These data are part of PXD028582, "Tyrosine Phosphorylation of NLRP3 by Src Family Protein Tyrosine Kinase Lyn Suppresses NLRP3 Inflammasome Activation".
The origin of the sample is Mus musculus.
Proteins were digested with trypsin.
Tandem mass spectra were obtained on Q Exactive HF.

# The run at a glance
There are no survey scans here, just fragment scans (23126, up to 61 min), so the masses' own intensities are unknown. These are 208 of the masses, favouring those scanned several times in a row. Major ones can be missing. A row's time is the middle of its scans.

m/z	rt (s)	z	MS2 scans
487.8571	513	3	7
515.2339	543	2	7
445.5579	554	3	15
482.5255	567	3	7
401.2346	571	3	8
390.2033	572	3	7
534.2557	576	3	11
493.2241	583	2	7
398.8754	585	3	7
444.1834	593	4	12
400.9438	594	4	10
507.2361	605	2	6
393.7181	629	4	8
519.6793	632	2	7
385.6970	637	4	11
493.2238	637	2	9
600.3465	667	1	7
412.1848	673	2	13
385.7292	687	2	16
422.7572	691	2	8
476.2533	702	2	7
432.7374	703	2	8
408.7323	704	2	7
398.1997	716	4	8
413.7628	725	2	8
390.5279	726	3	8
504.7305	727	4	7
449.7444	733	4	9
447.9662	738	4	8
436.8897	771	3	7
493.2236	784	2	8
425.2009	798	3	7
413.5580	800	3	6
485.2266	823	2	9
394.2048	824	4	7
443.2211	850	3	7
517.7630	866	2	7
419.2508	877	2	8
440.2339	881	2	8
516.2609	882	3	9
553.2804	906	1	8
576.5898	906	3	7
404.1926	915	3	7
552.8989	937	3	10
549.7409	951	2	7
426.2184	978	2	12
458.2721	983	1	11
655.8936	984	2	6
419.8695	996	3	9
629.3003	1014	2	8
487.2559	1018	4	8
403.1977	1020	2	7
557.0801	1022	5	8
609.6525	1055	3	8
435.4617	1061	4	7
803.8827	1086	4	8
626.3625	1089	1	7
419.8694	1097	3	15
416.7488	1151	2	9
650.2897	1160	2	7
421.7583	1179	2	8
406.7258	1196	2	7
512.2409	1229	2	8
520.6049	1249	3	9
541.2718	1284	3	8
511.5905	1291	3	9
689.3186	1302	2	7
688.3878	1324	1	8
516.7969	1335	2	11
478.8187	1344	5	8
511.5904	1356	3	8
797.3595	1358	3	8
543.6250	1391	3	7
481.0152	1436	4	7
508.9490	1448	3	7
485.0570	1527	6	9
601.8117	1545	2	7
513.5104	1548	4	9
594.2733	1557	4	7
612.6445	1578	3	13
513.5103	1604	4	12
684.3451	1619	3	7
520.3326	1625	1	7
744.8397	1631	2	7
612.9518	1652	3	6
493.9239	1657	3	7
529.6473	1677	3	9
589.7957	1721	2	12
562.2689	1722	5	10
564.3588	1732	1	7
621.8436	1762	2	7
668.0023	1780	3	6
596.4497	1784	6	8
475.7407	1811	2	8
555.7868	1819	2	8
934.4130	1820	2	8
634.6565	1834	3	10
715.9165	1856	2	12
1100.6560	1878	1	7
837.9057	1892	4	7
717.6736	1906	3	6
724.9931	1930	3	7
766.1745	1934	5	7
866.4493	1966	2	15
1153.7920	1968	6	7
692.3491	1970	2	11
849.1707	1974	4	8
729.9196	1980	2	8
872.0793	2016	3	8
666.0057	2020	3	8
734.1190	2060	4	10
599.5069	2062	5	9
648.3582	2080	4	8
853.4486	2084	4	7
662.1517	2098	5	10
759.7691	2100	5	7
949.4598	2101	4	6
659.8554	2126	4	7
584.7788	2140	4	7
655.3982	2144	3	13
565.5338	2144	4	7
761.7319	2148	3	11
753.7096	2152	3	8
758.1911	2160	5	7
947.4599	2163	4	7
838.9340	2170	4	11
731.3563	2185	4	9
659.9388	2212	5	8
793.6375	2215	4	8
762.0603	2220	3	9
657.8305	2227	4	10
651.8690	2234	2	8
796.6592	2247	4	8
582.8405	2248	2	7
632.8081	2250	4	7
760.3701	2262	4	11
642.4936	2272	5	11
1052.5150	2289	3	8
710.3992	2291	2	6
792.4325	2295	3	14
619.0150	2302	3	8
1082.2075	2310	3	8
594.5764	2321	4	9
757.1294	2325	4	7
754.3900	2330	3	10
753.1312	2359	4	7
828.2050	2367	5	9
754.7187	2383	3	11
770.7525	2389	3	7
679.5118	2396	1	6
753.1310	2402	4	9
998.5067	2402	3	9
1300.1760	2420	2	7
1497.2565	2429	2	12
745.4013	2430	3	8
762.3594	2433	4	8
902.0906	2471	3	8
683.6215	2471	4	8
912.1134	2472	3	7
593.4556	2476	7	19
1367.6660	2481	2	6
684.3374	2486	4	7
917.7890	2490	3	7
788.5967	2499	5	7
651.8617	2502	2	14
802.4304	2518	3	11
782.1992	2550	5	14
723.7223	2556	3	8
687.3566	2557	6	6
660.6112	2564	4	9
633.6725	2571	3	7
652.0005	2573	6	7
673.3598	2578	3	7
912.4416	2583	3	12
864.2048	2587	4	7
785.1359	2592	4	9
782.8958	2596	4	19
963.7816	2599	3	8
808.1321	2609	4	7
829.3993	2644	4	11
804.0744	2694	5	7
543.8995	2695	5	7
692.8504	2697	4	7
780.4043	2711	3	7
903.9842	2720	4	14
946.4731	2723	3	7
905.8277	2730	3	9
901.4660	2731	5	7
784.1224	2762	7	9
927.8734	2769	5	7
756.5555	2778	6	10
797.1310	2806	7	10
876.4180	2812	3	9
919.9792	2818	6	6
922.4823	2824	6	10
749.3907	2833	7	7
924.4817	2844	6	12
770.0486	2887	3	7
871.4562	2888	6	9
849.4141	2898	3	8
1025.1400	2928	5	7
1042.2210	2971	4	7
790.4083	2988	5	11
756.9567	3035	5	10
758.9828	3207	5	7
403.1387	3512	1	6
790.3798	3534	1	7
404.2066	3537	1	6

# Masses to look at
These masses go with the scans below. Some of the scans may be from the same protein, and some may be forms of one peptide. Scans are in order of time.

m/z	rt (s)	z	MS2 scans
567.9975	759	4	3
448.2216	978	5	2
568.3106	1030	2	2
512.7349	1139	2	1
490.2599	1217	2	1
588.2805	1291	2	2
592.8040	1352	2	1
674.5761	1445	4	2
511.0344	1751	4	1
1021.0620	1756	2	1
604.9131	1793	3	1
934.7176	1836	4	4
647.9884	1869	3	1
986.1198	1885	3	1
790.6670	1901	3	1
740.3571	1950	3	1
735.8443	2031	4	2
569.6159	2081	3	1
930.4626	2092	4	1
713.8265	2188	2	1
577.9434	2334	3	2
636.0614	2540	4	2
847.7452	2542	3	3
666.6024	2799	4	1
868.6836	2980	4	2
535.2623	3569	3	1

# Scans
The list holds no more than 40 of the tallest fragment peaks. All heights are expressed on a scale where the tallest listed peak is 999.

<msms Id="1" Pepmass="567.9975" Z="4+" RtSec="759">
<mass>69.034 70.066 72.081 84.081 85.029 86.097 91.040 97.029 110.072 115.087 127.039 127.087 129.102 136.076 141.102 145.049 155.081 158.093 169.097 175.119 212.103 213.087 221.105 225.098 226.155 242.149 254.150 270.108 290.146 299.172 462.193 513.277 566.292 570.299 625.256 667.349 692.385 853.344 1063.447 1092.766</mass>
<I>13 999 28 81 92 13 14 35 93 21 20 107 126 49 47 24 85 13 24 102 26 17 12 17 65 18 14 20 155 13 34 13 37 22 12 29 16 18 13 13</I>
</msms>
Sequence: APKPDGPGGGPGGSHM(+15.99)GGNYGDDR - highly likely, 85%
Source protein: RNA-binding protein FUS (Fus, P56959)
Labelled peaks:
| m/z | ion |
|---|---|
| 70.066 | imm(P) |
| 84.081 | imm(K-NH3) |
| 110.072 | imm(H) |
| 127.087 | internal GP-CO |
| 136.076 | imm(Y) |
| 141.102 | a2 |
| 155.081 | internal GP |
| 158.093 | y1-NH3 |
| 169.097 | b2 |
| 175.119 | y1 |
| 212.103 | internal GPG |
| 213.087 | internal PD |
| 225.098 | internal SH |
| 226.155 | internal PK |
| 270.108 | internal PDG |
| 290.146 | y2 |
| 462.193 | y4 |
| 566.292 | b6 |
| 625.256 | y5 |
| 853.344 | y8 |

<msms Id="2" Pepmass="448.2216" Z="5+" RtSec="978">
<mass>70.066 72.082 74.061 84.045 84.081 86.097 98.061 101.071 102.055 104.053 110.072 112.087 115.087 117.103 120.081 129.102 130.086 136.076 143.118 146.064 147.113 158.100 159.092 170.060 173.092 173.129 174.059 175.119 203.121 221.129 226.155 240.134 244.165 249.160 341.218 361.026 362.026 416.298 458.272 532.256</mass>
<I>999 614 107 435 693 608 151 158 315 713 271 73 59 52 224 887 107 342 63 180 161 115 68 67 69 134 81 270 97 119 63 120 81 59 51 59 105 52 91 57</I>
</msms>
Sequence: TEGGATVTVKDDQVFSM(+15.99)NPPK - about even, 60%
Source protein: Myosin-4 (Myh4, Q5SX39), if the peptide is right
Labelled peaks:
| m/z | ion |
|---|---|
| 70.066 | imm(P) |
| 72.082 | imm(V) |
| 74.061 | y1++ |
| 84.045 | imm(E-H2O) |
| 84.081 | imm(K-NH3) |
| 101.071 | imm(Q) |
| 102.055 | imm(E) |
| 104.053 | imm(M) |
| 120.081 | imm(F) |
| 129.102 | y1-H2O |
| 130.086 | y1-NH3 |
| 147.113 | y1 |
| 226.155 | y2-H2O |
| 244.165 | y2 |
| 341.218 | y3 |

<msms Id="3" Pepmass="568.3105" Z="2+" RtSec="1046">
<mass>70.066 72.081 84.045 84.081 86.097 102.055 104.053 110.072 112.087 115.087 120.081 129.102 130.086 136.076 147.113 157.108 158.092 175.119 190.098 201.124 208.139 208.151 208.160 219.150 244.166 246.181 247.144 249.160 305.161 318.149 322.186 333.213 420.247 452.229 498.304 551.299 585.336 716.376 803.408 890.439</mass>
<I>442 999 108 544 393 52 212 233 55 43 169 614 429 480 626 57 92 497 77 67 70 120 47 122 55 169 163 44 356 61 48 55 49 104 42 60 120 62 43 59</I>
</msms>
Sequence: RIEVSMSSVK - almost certain, 99%
Source protein: Galectin-3-binding protein (Lgals3bp, Q07797)
Labelled peaks:
| m/z | ion |
|---|---|
| 72.081 | imm(V) |
| 84.045 | imm(E-H2O) |
| 84.081 | imm(K-NH3) |
| 86.097 | imm(L/I) |
| 102.055 | imm(E) |
| 104.053 | imm(M) |
| 112.087 | imm(R-NH3) |
| 129.102 | y1-H2O |
| 130.086 | y1-NH3 |
| 147.113 | y1 |
| 246.181 | y2 |
| 318.149 | internal VSM |
| 333.213 | y3 |
| 420.247 | y4 |
| 498.304 | b4 |
| 585.336 | b5 |
| 716.376 | b6 |
| 803.408 | b7 |
| 890.439 | b8 |

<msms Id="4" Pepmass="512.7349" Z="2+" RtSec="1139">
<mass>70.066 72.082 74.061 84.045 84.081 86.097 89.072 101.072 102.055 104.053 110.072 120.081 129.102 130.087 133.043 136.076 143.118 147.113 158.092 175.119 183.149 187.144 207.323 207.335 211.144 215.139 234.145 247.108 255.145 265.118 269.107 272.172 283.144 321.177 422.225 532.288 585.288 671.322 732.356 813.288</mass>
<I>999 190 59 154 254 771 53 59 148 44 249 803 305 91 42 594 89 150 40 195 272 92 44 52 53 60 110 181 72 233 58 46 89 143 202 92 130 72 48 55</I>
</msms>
Sequence: EYFYTSSK - almost certain, 99%
Source protein: C-C motif chemokine 5 (Ccl5, P30882)
Labelled peaks:
| m/z | ion |
|---|---|
| 74.061 | imm(T) |
| 84.045 | imm(E-H2O) |
| 84.081 | imm(K-NH3) |
| 102.055 | a1 |
| 120.081 | imm(F) |
| 129.102 | y1-H2O |
| 130.087 | y1-NH3 |
| 136.076 | imm(Y) |
| 147.113 | y1 |
| 234.145 | y2 |
| 265.118 | a2 |
| 321.177 | y3 |
| 422.225 | y4 |
| 585.288 | y5 |
| 732.356 | y6 |

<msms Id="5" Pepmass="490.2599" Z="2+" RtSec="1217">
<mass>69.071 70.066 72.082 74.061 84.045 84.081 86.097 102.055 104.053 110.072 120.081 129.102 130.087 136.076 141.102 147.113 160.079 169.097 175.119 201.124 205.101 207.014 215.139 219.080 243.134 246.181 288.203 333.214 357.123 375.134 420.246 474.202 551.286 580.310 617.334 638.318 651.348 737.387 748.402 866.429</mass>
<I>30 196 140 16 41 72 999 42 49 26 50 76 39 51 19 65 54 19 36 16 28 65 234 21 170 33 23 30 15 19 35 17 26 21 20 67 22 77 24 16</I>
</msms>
Against scan 3, the neutral mass is about 156.10 Da lighter. Recurring here: that scan's y1, y2, y3 and y4.
Sequence: IEVSMSSVK - almost certain, 99%
Source protein: Galectin-3-binding protein (Lgals3bp, Q07797)
Labelled peaks:
| m/z | ion |
|---|---|
| 72.082 | imm(V) |
| 84.045 | imm(E-H2O) |
| 84.081 | imm(K-NH3) |
| 86.097 | imm(L/I) |
| 102.055 | imm(E) |
| 104.053 | imm(M) |
| 129.102 | y1-H2O |
| 130.087 | y1-NH3 |
| 147.113 | y1 |
| 215.139 | a2 |
| 219.080 | internal SM |
| 243.134 | b2 |
| 246.181 | y2 |
| 333.214 | y3 |
| 420.246 | y4 |
| 551.286 | y5 |
| 638.318 | y6 |
| 737.387 | y7 |
| 866.429 | y8 |

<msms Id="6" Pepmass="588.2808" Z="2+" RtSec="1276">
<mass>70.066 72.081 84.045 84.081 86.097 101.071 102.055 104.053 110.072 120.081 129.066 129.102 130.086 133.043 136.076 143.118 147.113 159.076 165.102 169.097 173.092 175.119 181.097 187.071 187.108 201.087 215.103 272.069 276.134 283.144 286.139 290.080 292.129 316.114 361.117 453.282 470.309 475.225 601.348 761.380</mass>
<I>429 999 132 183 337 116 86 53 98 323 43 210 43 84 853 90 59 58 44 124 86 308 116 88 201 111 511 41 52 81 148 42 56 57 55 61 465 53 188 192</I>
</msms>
Sequence: VDAEC(+57.02)MPVVR - almost certain, 99%
Source protein: Galectin-3-binding protein (Lgals3bp, Q07797)
Labelled peaks:
| m/z | ion |
|---|---|
| 70.066 | imm(P) |
| 72.081 | imm(V) |
| 84.045 | imm(E-H2O) |
| 102.055 | imm(E) |
| 104.053 | imm(M) |
| 133.043 | imm(C(cam)) |
| 159.076 | internal DA-CO |
| 173.092 | internal AE-CO |
| 175.119 | y1 |
| 187.071 | internal DA |
| 187.108 | a2 |
| 201.087 | internal AE |
| 215.103 | b2 |
| 272.069 | internal EC(+57.02)-H2O |
| 286.139 | b3 |
| 290.080 | internal EC(+57.02) |
| 316.114 | internal DAE |
| 361.117 | internal AEC(+57.02) |
| 453.282 | y4-NH3 |
| 470.309 | y4 |
| 601.348 | y5 |
| 761.380 | y6 |

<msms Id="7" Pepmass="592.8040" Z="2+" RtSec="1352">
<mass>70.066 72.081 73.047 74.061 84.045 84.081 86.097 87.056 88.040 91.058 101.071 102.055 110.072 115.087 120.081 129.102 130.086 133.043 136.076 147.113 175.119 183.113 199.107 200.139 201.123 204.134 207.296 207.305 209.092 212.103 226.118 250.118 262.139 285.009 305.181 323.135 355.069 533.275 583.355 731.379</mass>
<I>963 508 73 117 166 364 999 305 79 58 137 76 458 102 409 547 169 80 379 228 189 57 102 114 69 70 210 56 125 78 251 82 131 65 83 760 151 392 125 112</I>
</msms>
Sequence: EPNLPTPMTGK - almost certain, 99%
Source protein: Trinucleotide repeat-containing gene 6B protein (Tnrc6b, Q8BKI2)
Labelled peaks:
| m/z | ion |
|---|---|
| 70.066 | imm(P) |
| 74.061 | imm(T) |
| 84.045 | imm(E-H2O) |
| 84.081 | imm(K-NH3) |
| 86.097 | imm(L/I) |
| 87.056 | imm(N) |
| 102.055 | a1 |
| 129.102 | y1-H2O |
| 130.086 | y1-NH3 |
| 147.113 | y1 |
| 199.107 | a2 |
| 204.134 | y2 |
| 209.092 | b2-H2O |
| 212.103 | internal PN |
| 305.181 | y3 |
| 323.135 | b3-H2O |
| 533.275 | y5 |
| 731.379 | y7 |

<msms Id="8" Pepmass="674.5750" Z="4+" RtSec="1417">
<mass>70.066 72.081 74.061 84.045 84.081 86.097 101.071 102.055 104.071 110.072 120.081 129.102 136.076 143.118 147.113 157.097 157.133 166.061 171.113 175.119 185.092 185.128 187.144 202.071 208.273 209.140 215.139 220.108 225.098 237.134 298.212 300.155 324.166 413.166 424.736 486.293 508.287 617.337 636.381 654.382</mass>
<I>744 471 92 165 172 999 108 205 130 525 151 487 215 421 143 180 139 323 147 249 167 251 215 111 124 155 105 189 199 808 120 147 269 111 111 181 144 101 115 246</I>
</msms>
Sequence: VHSPSGAVEEC(+57.02)HVSELEPDKYAVR - highly likely, 90%
Source protein: Filamin-B (Flnb, Q80X90)
Labelled peaks:
| m/z | ion |
|---|---|
| 70.066 | imm(P) |
| 72.081 | imm(V) |
| 84.045 | imm(E-H2O) |
| 84.081 | imm(K-NH3) |
| 86.097 | imm(L/I) |
| 102.055 | imm(E) |
| 110.072 | imm(H) |
| 136.076 | imm(Y) |
| 143.118 | internal AV-CO |
| 157.097 | internal SP-CO |
| 171.113 | internal AV |
| 175.119 | y1 |
| 185.092 | internal SP |
| 209.140 | a2 |
| 225.098 | internal HS |
| 237.134 | b2 |
| 300.155 | internal AVE |
| 324.166 | b3 |
| 424.736 | y7++ |
| 508.287 | y4 |
| 636.381 | y5 |

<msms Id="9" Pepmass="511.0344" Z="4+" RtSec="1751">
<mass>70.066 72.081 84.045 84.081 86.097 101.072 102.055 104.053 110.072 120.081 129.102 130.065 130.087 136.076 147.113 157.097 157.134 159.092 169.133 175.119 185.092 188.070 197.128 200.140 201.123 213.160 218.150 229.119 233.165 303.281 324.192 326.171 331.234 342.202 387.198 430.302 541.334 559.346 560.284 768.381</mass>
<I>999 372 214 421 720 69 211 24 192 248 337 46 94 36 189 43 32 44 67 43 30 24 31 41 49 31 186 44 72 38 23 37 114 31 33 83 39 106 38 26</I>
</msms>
Sequence: KTMQALEFHTVPVEVLAK - highly likely, 90%
Source protein: Galectin-3-binding protein (Lgals3bp, Q07797)
Labelled peaks:
| m/z | ion |
|---|---|
| 70.066 | imm(P) |
| 72.081 | imm(V) |
| 84.045 | imm(E-H2O) |
| 84.081 | imm(K-NH3) |
| 86.097 | imm(L/I) |
| 101.072 | imm(Q) |
| 102.055 | imm(E) |
| 104.053 | imm(M) |
| 110.072 | imm(H) |
| 120.081 | imm(F) |
| 129.102 | y1-H2O |
| 130.087 | y1-NH3 |
| 147.113 | y1 |
| 169.133 | internal VP-CO |
| 197.128 | internal VP |
| 200.140 | y2-H2O |
| 201.123 | y2-NH3 |
| 213.160 | internal VL |
| 218.150 | y2 |
| 229.119 | internal VE |
| 324.192 | internal EVL-H2O |
| 326.171 | internal PVE |
| 331.234 | y3 |
| 342.202 | internal EVL |
| 430.302 | y4 |
| 541.334 | y5-H2O |
| 559.346 | y5 |
| 560.284 | b5 |

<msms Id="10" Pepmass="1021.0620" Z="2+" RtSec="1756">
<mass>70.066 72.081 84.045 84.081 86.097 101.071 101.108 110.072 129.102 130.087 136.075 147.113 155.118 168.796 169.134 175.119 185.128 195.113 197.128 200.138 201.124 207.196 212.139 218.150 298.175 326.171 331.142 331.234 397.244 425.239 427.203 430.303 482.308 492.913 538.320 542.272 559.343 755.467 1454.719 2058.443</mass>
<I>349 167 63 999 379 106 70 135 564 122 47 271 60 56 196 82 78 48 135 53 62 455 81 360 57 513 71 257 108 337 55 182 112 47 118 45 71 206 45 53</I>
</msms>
The same neutral mass as scan 9, in a different charge state and at about the same time. Shared peaks include scan 9's y1, y2, y3, y4 and y5.
Sequence: KTMQALEFHTVPVEVLAK - highly likely, 90%
Source protein: Galectin-3-binding protein (Lgals3bp, Q07797)
Labelled peaks:
| m/z | ion |
|---|---|
| 70.066 | imm(P) |
| 72.081 | imm(V) |
| 84.045 | imm(E-H2O) |
| 84.081 | imm(K-NH3) |
| 86.097 | imm(L/I) |
| 101.071 | imm(Q) |
| 101.108 | a1 |
| 110.072 | imm(H) |
| 129.102 | y1-H2O |
| 130.087 | y1-NH3 |
| 147.113 | y1 |
| 200.138 | y2-H2O |
| 201.124 | y2-NH3 |
| 212.139 | b2-H2O |
| 218.150 | y2 |
| 298.175 | internal TVP |
| 326.171 | internal PVE |
| 331.142 | internal MQA |
| 331.234 | y3 |
| 397.244 | internal TVPV |
| 425.239 | internal VPVE |
| 430.303 | y4 |
| 538.320 | internal PVEVL |
| 542.272 | b5-H2O |
| 559.343 | y5 |
| 755.467 | y7 |

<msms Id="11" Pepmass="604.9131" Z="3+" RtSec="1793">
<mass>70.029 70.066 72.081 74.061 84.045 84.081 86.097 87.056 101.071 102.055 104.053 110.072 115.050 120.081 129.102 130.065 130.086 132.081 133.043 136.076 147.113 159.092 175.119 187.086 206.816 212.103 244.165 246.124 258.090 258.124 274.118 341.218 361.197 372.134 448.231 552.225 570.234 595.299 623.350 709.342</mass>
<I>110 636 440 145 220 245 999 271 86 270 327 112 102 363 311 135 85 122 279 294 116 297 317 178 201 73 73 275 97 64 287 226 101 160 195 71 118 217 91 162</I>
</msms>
Sequence: C(+57.02)PNPTC(+57.02)ENMNFSWR - almost certain, 99%
Source protein: RNA-binding protein FUS (Fus, P56959)
Labelled peaks:
| m/z | ion |
|---|---|
| 70.066 | imm(P) |
| 74.061 | imm(T) |
| 84.045 | imm(E-H2O) |
| 87.056 | imm(N) |
| 102.055 | imm(E) |
| 104.053 | imm(M) |
| 120.081 | imm(F) |
| 133.043 | a1 |
| 159.092 | imm(W) |
| 175.119 | y1 |
| 258.090 | b2 |
| 361.197 | y2 |
| 372.134 | b3 |
| 448.231 | y3 |
| 552.225 | b5-H2O |
| 570.234 | b5 |
| 595.299 | y4 |
| 709.342 | y5 |

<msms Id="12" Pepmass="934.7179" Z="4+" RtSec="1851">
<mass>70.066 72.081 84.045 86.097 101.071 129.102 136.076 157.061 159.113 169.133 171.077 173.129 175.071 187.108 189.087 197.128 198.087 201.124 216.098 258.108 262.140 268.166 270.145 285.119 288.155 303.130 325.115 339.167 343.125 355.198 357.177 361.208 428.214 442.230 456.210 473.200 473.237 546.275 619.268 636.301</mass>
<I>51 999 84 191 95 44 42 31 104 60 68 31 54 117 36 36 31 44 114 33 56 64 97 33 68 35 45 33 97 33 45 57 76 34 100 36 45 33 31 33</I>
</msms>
Sequence: QSSGLYSLSSVVSVTSSSQPVTC(+57.02)NVAHPATNTKVDK - about even, 60%
Labelled peaks:
| m/z | ion |
|---|---|
| 70.066 | imm(P) |
| 72.081 | imm(V) |
| 84.045 | imm(Q-NH3) |
| 86.097 | imm(L/I) |
| 101.071 | a1 |
| 129.102 | y1-H2O |
| 136.076 | imm(Y) |
| 157.061 | internal SS-H2O |
| 159.113 | internal SV-CO |
| 169.133 | internal PV-CO |
| 171.077 | internal TS-H2O |
| 173.129 | internal SL-CO |
| 175.071 | internal SS |
| 187.108 | internal SV |
| 189.087 | internal TS |
| 197.128 | internal PV |
| 198.087 | b2-H2O |
| 201.124 | internal SL |
| 216.098 | b2 |
| 262.140 | y2 |
| 270.145 | internal PAT |
| 285.119 | b3-H2O |
| 288.155 | internal SLS |
| 303.130 | b3 |
| 343.125 | b4-NH3 |
| 361.208 | y3 |
| 456.210 | b5-NH3 |
| 473.237 | b5 |
| 619.268 | b6-NH3 |
| 636.301 | b6 |

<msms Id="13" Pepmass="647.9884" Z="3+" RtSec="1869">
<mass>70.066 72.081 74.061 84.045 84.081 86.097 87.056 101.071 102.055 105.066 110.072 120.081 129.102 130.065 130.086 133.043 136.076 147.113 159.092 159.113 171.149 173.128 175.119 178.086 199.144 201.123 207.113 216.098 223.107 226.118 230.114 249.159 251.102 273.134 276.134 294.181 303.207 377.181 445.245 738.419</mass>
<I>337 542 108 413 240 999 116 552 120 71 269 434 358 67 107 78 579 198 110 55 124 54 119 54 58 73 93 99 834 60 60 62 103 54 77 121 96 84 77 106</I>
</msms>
Sequence: SYQSFQTPQHPSFLFK - about even, 40%
Source protein: Galectin-3-binding protein (Lgals3bp, Q07797), if the peptide is right
Labelled peaks:
| m/z | ion |
|---|---|
| 70.066 | imm(P) |
| 74.061 | y1++ |
| 84.045 | imm(Q-NH3) |
| 84.081 | imm(K-NH3) |
| 86.097 | imm(L/I) |
| 101.071 | imm(Q) |
| 110.072 | imm(H) |
| 120.081 | imm(F) |
| 129.102 | y1-H2O |
| 130.086 | y1-NH3 |
| 136.076 | imm(Y) |
| 147.113 | y1 |
| 216.098 | internal QS |
| 223.107 | a2 |
| 226.118 | internal PQ |
| 230.114 | internal QT |
| 251.102 | b2 |
| 276.134 | internal FQ |
| 294.181 | y2 |
| 377.181 | internal FQT |
| 445.245 | internal PSFL |
| 738.419 | y6 |

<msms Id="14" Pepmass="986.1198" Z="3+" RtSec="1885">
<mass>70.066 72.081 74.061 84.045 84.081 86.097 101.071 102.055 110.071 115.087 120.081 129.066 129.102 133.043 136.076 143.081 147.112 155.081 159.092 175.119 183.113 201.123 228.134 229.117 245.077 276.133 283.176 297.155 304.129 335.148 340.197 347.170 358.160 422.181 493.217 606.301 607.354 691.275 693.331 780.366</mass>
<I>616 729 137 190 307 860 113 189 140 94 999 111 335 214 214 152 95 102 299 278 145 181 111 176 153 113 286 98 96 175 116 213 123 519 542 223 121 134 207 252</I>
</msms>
Sequence: AAFGPGKGPIM(+15.99)LDEVEC(+57.02)TGTESSLASC(+57.02)R - highly likely, 85%
Source protein: Galectin-3-binding protein (Lgals3bp, Q07797)
Labelled peaks:
| m/z | ion |
|---|---|
| 70.066 | imm(P) |
| 72.081 | imm(V) |
| 74.061 | imm(T) |
| 84.045 | imm(E-H2O) |
| 84.081 | imm(K-NH3) |
| 86.097 | imm(L/I) |
| 102.055 | imm(E) |
| 115.087 | a2 |
| 120.081 | imm(F) |
| 133.043 | imm(C(cam)) |
| 143.081 | b2 |
| 155.081 | internal GP |
| 175.119 | y1 |
| 183.113 | internal SL-H2O |
| 201.123 | internal SL |
| 229.117 | internal LD |
| 245.077 | internal DE |
| 276.133 | internal AFG |
| 283.176 | internal PGK |
| 335.148 | y2 |
| 340.197 | internal GPGK |
| 347.170 | b4 |
| 358.160 | internal LDE |
| 422.181 | y3 |
| 493.217 | y4 |
| 606.301 | y5 |
| 693.331 | y6 |
| 780.366 | y7 |

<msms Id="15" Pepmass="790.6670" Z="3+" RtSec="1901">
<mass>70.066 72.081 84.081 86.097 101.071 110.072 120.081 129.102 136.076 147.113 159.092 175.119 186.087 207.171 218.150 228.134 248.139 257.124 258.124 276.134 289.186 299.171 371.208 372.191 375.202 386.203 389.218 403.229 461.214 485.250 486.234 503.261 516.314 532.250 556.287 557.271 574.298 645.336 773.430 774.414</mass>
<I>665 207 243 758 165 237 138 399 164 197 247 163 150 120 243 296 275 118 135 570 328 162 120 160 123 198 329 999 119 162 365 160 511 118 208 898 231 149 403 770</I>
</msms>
Sequence: AGDWKC(+57.02)PNPTC(+57.02)ENMNFSWR - less likely, 35%
Source protein: RNA-binding protein FUS (Fus, P56959), if the peptide is right
Labelled peaks:
| m/z | ion |
|---|---|
| 70.066 | imm(P) |
| 84.081 | imm(K-NH3) |
| 101.071 | a2 |
| 120.081 | imm(F) |
| 159.092 | imm(W) |
| 175.119 | y1 |

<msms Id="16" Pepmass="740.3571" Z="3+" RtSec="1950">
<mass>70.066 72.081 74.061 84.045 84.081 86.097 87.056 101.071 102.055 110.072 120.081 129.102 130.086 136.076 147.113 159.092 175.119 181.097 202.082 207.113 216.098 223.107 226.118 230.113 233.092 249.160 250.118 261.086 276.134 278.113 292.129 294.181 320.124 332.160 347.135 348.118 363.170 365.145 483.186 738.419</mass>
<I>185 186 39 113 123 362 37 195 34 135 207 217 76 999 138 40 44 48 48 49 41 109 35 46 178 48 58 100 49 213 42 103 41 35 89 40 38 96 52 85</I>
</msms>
Sequence: YNSYQSFQTPQHPSFLFK - highly likely, 90%
Source protein: Galectin-3-binding protein (Lgals3bp, Q07797)
Labelled peaks:
| m/z | ion |
|---|---|
| 70.066 | imm(P) |
| 74.061 | y1++ |
| 84.045 | imm(Q-NH3) |
| 84.081 | imm(K-NH3) |
| 86.097 | imm(L/I) |
| 87.056 | imm(N) |
| 101.071 | imm(Q) |
| 110.072 | imm(H) |
| 120.081 | imm(F) |
| 129.102 | y1-H2O |
| 130.086 | y1-NH3 |
| 136.076 | imm(Y) |
| 147.113 | y1 |
| 202.082 | internal NS |
| 216.098 | internal QS |
| 226.118 | internal PQ |
| 230.113 | internal QT |
| 250.118 | a2 |
| 261.086 | b2-NH3 |
| 276.134 | internal FQ |
| 278.113 | b2 |
| 292.129 | internal YQ |
| 294.181 | y2 |
| 332.160 | internal PSF |
| 347.135 | b3-H2O |
| 348.118 | b3-NH3 |
| 365.145 | b3 |
| 738.419 | y6 |

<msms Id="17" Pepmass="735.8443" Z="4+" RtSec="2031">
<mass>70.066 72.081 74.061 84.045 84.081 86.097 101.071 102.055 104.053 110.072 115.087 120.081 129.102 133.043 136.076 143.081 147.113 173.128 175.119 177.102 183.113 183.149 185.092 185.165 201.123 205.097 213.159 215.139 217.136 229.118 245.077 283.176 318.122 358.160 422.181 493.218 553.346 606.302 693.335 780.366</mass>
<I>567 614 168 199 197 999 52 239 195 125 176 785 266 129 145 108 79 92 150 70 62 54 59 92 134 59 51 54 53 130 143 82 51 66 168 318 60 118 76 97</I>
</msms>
Compared with scan 14, this peptide measures about 15.99 Da lighter. The peaks in common include scan 14's b2, y1, y3, y4, y5, y6 and y7.
Sequence: AAFGPGKGPIMLDEVEC(+57.02)TGTESSLASC(+57.02)R - highly likely, 90%
Source protein: Galectin-3-binding protein (Lgals3bp, Q07797)
Labelled peaks:
| m/z | ion |
|---|---|
| 70.066 | imm(P) |
| 72.081 | imm(V) |
| 74.061 | imm(T) |
| 84.045 | imm(E-H2O) |
| 84.081 | imm(K-NH3) |
| 86.097 | imm(L/I) |
| 102.055 | imm(E) |
| 104.053 | imm(M) |
| 115.087 | a2 |
| 120.081 | imm(F) |
| 133.043 | imm(C(cam)) |
| 143.081 | b2 |
| 173.128 | internal SL-CO |
| 175.119 | y1 |
| 177.102 | internal FG-CO |
| 183.113 | internal SL-H2O |
| 201.123 | internal SL |
| 205.097 | internal FG |
| 229.118 | internal LD |
| 245.077 | internal DE |
| 283.176 | internal PGK |
| 318.122 | y2-NH3 |
| 358.160 | internal LDE |
| 422.181 | y3 |
| 493.218 | y4 |
| 606.302 | y5 |
| 693.335 | y6 |
| 780.366 | y7 |

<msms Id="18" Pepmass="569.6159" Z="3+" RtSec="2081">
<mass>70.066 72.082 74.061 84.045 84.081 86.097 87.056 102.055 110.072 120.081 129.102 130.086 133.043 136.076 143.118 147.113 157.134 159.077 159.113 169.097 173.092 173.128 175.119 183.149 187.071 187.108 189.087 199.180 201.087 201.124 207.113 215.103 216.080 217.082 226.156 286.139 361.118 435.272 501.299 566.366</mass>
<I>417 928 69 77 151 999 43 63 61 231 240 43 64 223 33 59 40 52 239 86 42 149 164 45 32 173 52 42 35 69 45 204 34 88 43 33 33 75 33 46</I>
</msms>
Relative to scan 6, this peptide measures about 531.28 Da heavier. Shared peaks include scan 6's b2, b3 and y1.
Sequence: VDAEC(+57.02)MPVVRDFLR - highly likely, 90%
Source protein: Galectin-3-binding protein (Lgals3bp, Q07797)
Labelled peaks:
| m/z | ion |
|---|---|
| 70.066 | imm(P) |
| 72.082 | imm(V) |
| 84.045 | imm(E-H2O) |
| 86.097 | imm(L/I) |
| 102.055 | imm(E) |
| 120.081 | imm(F) |
| 133.043 | imm(C(cam)) |
| 159.077 | internal DA-CO |
| 173.092 | internal AE-CO |
| 175.119 | y1 |
| 187.071 | internal DA |
| 187.108 | a2 |
| 201.087 | internal AE |
| 215.103 | b2 |
| 286.139 | b3 |
| 361.118 | internal AEC(+57.02) |
| 435.272 | y3 |
| 501.299 | y8++ |

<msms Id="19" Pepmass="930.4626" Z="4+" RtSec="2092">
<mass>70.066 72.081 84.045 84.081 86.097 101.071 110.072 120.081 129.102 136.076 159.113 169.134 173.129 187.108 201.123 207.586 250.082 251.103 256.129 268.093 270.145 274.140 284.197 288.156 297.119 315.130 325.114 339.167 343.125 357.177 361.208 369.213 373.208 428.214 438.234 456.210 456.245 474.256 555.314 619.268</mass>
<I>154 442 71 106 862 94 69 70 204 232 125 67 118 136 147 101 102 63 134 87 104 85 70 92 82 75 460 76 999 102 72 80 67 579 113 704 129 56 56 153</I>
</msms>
Sequence: (-17.03)-QSSGLYSLSSVVSVTSSSQPVTC(+57.02)NVAHPATNTKVDK - about even, 60%
Labelled peaks:
| m/z | ion |
|---|---|
| 70.066 | imm(P) |
| 72.081 | imm(V) |
| 84.045 | a1 |
| 84.081 | imm(K-NH3) |
| 86.097 | imm(L/I) |
| 101.071 | imm(Q) |
| 110.072 | imm(H) |
| 129.102 | y1-H2O |
| 136.076 | imm(Y) |
| 159.113 | internal SV-CO |
| 173.129 | internal SL-CO |
| 187.108 | internal SV |
| 201.123 | internal SL |
| 251.103 | internal YS |
| 256.129 | internal SSV-H2O |
| 268.093 | b3-H2O |
| 270.145 | internal PAT |
| 274.140 | internal SSV |
| 288.156 | internal SLS |
| 315.130 | a4 |
| 325.114 | b4-H2O |
| 343.125 | b4 |
| 361.208 | y3 |
| 373.208 | internal SSVV |
| 428.214 | a5 |
| 456.210 | b5 |
| 619.268 | b6 |

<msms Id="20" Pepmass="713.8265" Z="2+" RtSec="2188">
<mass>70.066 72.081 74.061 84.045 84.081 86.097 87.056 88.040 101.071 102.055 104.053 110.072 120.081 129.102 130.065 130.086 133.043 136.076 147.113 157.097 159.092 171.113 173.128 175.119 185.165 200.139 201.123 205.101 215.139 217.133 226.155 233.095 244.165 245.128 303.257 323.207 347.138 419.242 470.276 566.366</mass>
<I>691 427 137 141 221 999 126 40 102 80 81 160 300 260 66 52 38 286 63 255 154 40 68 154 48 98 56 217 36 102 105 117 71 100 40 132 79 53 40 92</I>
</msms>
Sequence: TMNLGDFNDIMR - highly likely, 90%
Source protein: Trinucleotide repeat-containing gene 6B protein (Tnrc6b, Q8BKI2)
Labelled peaks:
| m/z | ion |
|---|---|
| 74.061 | a1 |
| 86.097 | imm(L/I) |
| 87.056 | imm(N) |
| 88.040 | imm(D) |
| 104.053 | imm(M) |
| 120.081 | imm(F) |
| 175.119 | y1 |
| 205.101 | a2 |
| 233.095 | b2 |
| 347.138 | b3 |
| 419.242 | y3 |

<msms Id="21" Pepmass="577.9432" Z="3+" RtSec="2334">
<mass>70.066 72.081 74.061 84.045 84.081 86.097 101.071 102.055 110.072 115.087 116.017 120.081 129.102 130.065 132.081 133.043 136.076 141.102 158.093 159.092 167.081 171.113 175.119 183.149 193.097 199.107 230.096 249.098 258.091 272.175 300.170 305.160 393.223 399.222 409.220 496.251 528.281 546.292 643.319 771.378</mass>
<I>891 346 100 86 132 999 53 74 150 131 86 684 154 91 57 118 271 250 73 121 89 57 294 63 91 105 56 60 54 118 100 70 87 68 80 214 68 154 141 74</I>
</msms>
Sequence: TPSLFPC(+57.02)ASGAFSSFR - almost certain, 99%
Source protein: Galectin-3-binding protein (Lgals3bp, Q07797)
Labelled peaks:
| m/z | ion |
|---|---|
| 70.066 | imm(P) |
| 74.061 | a1 |
| 86.097 | imm(L/I) |
| 120.081 | imm(F) |
| 133.043 | imm(C(cam)) |
| 158.093 | y1-NH3 |
| 171.113 | a2 |
| 175.119 | y1 |
| 199.107 | b2 |
| 230.096 | internal PC(+57.02)-CO |
| 258.091 | internal PC(+57.02) |
| 305.160 | y2-NH3 |
| 399.222 | b4 |
| 409.220 | y3 |
| 496.251 | y4 |
| 528.281 | b5-H2O |
| 546.292 | b5 |
| 643.319 | y5 |
| 771.378 | y7 |

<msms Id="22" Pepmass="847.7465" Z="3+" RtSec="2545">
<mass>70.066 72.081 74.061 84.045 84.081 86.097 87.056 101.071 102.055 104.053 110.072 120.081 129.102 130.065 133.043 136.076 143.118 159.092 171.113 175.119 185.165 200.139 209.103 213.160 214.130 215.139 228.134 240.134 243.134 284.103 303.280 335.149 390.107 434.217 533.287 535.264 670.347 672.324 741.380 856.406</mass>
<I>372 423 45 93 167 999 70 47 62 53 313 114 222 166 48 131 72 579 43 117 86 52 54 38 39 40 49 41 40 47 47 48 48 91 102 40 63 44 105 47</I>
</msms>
Sequence: GRWGTVC(+57.02)DNLWNLLDAHVVC(+57.02)R - highly likely, 90%
Source protein: Galectin-3-binding protein (Lgals3bp, Q07797)
Labelled peaks:
| m/z | ion |
|---|---|
| 72.081 | imm(V) |
| 74.061 | imm(T) |
| 86.097 | imm(L/I) |
| 87.056 | imm(N) |
| 110.072 | imm(H) |
| 133.043 | imm(C(cam)) |
| 159.092 | imm(W) |
| 175.119 | y1 |
| 200.139 | internal NL-CO |
| 209.103 | internal AH |
| 214.130 | b2 |
| 228.134 | internal NL |
| 335.149 | y2 |
| 390.107 | internal C(+57.02)DN |
| 434.217 | y3 |
| 533.287 | y4 |
| 670.347 | y5 |
| 741.380 | y6 |
| 856.406 | y7 |

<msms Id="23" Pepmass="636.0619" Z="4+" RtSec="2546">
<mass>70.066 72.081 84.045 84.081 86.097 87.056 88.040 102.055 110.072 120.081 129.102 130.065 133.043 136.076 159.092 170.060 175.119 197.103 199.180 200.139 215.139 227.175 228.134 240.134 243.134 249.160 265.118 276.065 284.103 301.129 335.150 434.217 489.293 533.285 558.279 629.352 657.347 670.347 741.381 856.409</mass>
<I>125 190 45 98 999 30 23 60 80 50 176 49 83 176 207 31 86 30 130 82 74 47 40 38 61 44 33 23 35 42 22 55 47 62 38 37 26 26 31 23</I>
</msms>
The same neutral mass as scan 22, in a different charge state and at about the same time. The peaks in common include scan 22's y1, y2, y3, y4, y5, y6 and y7.
Sequence: GRWGTVC(+57.02)DNLWNLLDAHVVC(+57.02)R - highly likely, 90%
Source protein: Galectin-3-binding protein (Lgals3bp, Q07797)
Labelled peaks:
| m/z | ion |
|---|---|
| 72.081 | imm(V) |
| 86.097 | imm(L/I) |
| 87.056 | imm(N) |
| 88.040 | imm(D) |
| 110.072 | imm(H) |
| 133.043 | imm(C(cam)) |
| 159.092 | imm(W) |
| 175.119 | y1 |
| 197.103 | b2-NH3 |
| 199.180 | internal LL-CO |
| 200.139 | internal NL-CO |
| 227.175 | internal LL |
| 228.134 | internal NL |
| 276.065 | internal C(+57.02)D |
| 301.129 | internal WN |
| 335.150 | y2 |
| 434.217 | y3 |
| 533.285 | y4 |
| 558.279 | b5 |
| 629.352 | a6 |
| 657.347 | b6 |
| 670.347 | y5 |
| 741.381 | y6 |
| 856.409 | y7 |

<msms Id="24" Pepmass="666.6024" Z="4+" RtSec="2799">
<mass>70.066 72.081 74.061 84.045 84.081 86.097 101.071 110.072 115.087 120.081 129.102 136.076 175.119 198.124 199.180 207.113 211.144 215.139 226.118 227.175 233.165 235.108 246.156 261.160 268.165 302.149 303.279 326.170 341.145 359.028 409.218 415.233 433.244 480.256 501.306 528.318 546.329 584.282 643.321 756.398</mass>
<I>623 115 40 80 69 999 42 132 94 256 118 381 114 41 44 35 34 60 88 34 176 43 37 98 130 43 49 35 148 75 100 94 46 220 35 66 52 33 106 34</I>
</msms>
Sequence: LFATLLPQDPTFHTPLDLYAYAR - highly likely, 90%
Source protein: Galectin-3-binding protein (Lgals3bp, Q07797)
Labelled peaks:
| m/z | ion |
|---|---|
| 70.066 | imm(P) |
| 74.061 | imm(T) |
| 84.045 | imm(Q-NH3) |
| 86.097 | imm(L/I) |
| 101.071 | imm(Q) |
| 110.072 | imm(H) |
| 120.081 | imm(F) |
| 136.076 | imm(Y) |
| 175.119 | y1 |
| 198.124 | internal PQ-CO |
| 199.180 | internal LL-CO |
| 207.113 | internal YA-CO |
| 211.144 | internal LP |
| 215.139 | internal TL |
| 226.118 | internal PQ |
| 227.175 | internal LL |
| 233.165 | a2 |
| 235.108 | internal YA |
| 246.156 | y2 |
| 261.160 | b2 |
| 326.170 | internal PLD |
| 341.145 | internal PQD |
| 409.218 | y3 |
| 415.233 | b4-H2O |
| 433.244 | b4 |
| 480.256 | y4 |
| 528.318 | b5-H2O |
| 546.329 | b5 |
| 584.282 | internal PTFHT |
| 643.321 | y5 |
| 756.398 | y6 |

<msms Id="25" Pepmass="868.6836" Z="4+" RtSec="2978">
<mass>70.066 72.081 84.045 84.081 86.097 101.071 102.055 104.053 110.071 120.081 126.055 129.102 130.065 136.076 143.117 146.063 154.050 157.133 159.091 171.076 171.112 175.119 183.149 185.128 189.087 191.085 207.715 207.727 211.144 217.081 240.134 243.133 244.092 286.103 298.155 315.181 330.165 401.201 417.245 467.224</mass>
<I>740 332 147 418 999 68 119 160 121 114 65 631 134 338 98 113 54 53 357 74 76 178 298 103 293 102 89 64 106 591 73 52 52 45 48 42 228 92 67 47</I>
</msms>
Sequence: SELAVSSELDLLKAVDQWSTETIASHEDIER - about even, 60%
Source protein: Galectin-3-binding protein (Lgals3bp, Q07797), if the peptide is right
Labelled peaks:
| m/z | ion |
|---|---|
| 72.081 | imm(V) |
| 84.045 | imm(E-H2O) |
| 84.081 | imm(K-NH3) |
| 86.097 | imm(L/I) |
| 101.071 | imm(Q) |
| 102.055 | imm(E) |
| 110.071 | imm(H) |
| 143.117 | internal AV-CO |
| 157.133 | internal LA-CO |
| 159.091 | imm(W) |
| 171.112 | internal AV |
| 175.119 | y1 |
| 185.128 | internal LA |
| 189.087 | a2 |
| 217.081 | b2 |
| 243.133 | internal EL |
| 244.092 | internal DQ |
| 330.165 | b3 |
| 401.201 | b4 |
| 417.245 | y3 |

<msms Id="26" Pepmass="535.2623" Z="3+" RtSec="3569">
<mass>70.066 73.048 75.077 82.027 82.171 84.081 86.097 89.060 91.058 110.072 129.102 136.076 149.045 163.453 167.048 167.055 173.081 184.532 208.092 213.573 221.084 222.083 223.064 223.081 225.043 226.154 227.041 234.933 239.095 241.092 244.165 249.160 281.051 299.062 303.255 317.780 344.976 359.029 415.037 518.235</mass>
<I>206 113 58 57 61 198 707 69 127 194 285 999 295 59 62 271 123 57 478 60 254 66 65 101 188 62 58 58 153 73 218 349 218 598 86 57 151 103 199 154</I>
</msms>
Sequence: no reliable match

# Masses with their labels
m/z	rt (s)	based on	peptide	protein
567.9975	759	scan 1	APKPDGPGGGPGGSHM(+15.99)GGNYGDDR	Fus
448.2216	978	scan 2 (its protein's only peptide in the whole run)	TEGGATVTVKDDQVFSM(+15.99)NPPK (uncertain)	Myh4, if the peptide is right (rests on one peptide)
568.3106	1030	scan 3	RIEVSMSSVK	Lgals3bp
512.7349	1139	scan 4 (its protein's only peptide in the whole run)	EYFYTSSK	Ccl5 (rests on one peptide)
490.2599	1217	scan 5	IEVSMSSVK	Lgals3bp
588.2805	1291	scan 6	VDAEC(+57.02)MPVVR	Lgals3bp
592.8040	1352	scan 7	EPNLPTPMTGK	Tnrc6b
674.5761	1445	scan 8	VHSPSGAVEEC(+57.02)HVSELEPDKYAVR	Flnb
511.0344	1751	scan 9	KTMQALEFHTVPVEVLAK	Lgals3bp
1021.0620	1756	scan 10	KTMQALEFHTVPVEVLAK	Lgals3bp
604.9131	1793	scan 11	C(+57.02)PNPTC(+57.02)ENMNFSWR	Fus
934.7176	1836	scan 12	QSSGLYSLSSVVSVTSSSQPVTC(+57.02)NVAHPATNTKVDK (uncertain)	-
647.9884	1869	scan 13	SYQSFQTPQHPSFLFK (only a guess)	Lgals3bp, if the peptide is right
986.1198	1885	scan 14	AAFGPGKGPIM(+15.99)LDEVEC(+57.02)TGTESSLASC(+57.02)R	Lgals3bp
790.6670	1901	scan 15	AGDWKC(+57.02)PNPTC(+57.02)ENMNFSWR (only a guess)	Fus, if the peptide is right
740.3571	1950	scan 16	YNSYQSFQTPQHPSFLFK	Lgals3bp
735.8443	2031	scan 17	AAFGPGKGPIMLDEVEC(+57.02)TGTESSLASC(+57.02)R	Lgals3bp
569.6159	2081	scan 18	VDAEC(+57.02)MPVVRDFLR	Lgals3bp
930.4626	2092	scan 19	(-17.03)-QSSGLYSLSSVVSVTSSSQPVTC(+57.02)NVAHPATNTKVDK (uncertain)	-
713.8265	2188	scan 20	TMNLGDFNDIMR	Tnrc6b
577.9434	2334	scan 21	TPSLFPC(+57.02)ASGAFSSFR	Lgals3bp
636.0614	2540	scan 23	GRWGTVC(+57.02)DNLWNLLDAHVVC(+57.02)R	Lgals3bp
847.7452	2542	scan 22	GRWGTVC(+57.02)DNLWNLLDAHVVC(+57.02)R	Lgals3bp
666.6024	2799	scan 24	LFATLLPQDPTFHTPLDLYAYAR	Lgals3bp
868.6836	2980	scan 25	SELAVSSELDLLKAVDQWSTETIASHEDIER (uncertain)	Lgals3bp, if the peptide is right
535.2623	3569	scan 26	unassigned	-

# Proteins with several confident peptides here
- Scans 1 and 11: 2 peptides of RNA-binding protein FUS (Fus, P56959). These scans cover residues 421-434 and 442-465 of its 518 residues. Scan 15 may belong here too.
- Scans 3, 5, 6, 9, 10, 14, 16, 17, 18, 21, 22, 23 and 24: 10 peptides of Galectin-3-binding protein (Lgals3bp, Q07797). These scans cover residues 43-63, 77-104, 197-210, 216-225, 246-268, 376-393, 447-464 and 547-562 of its 577 residues. Scans 13 and 25 may belong here too.
- Scans 7 and 20: 2 peptides of Trinucleotide repeat-containing gene 6B protein (Tnrc6b, Q8BKI2). These scans cover residues 956-966 and 1131-1142 of its 1810 residues.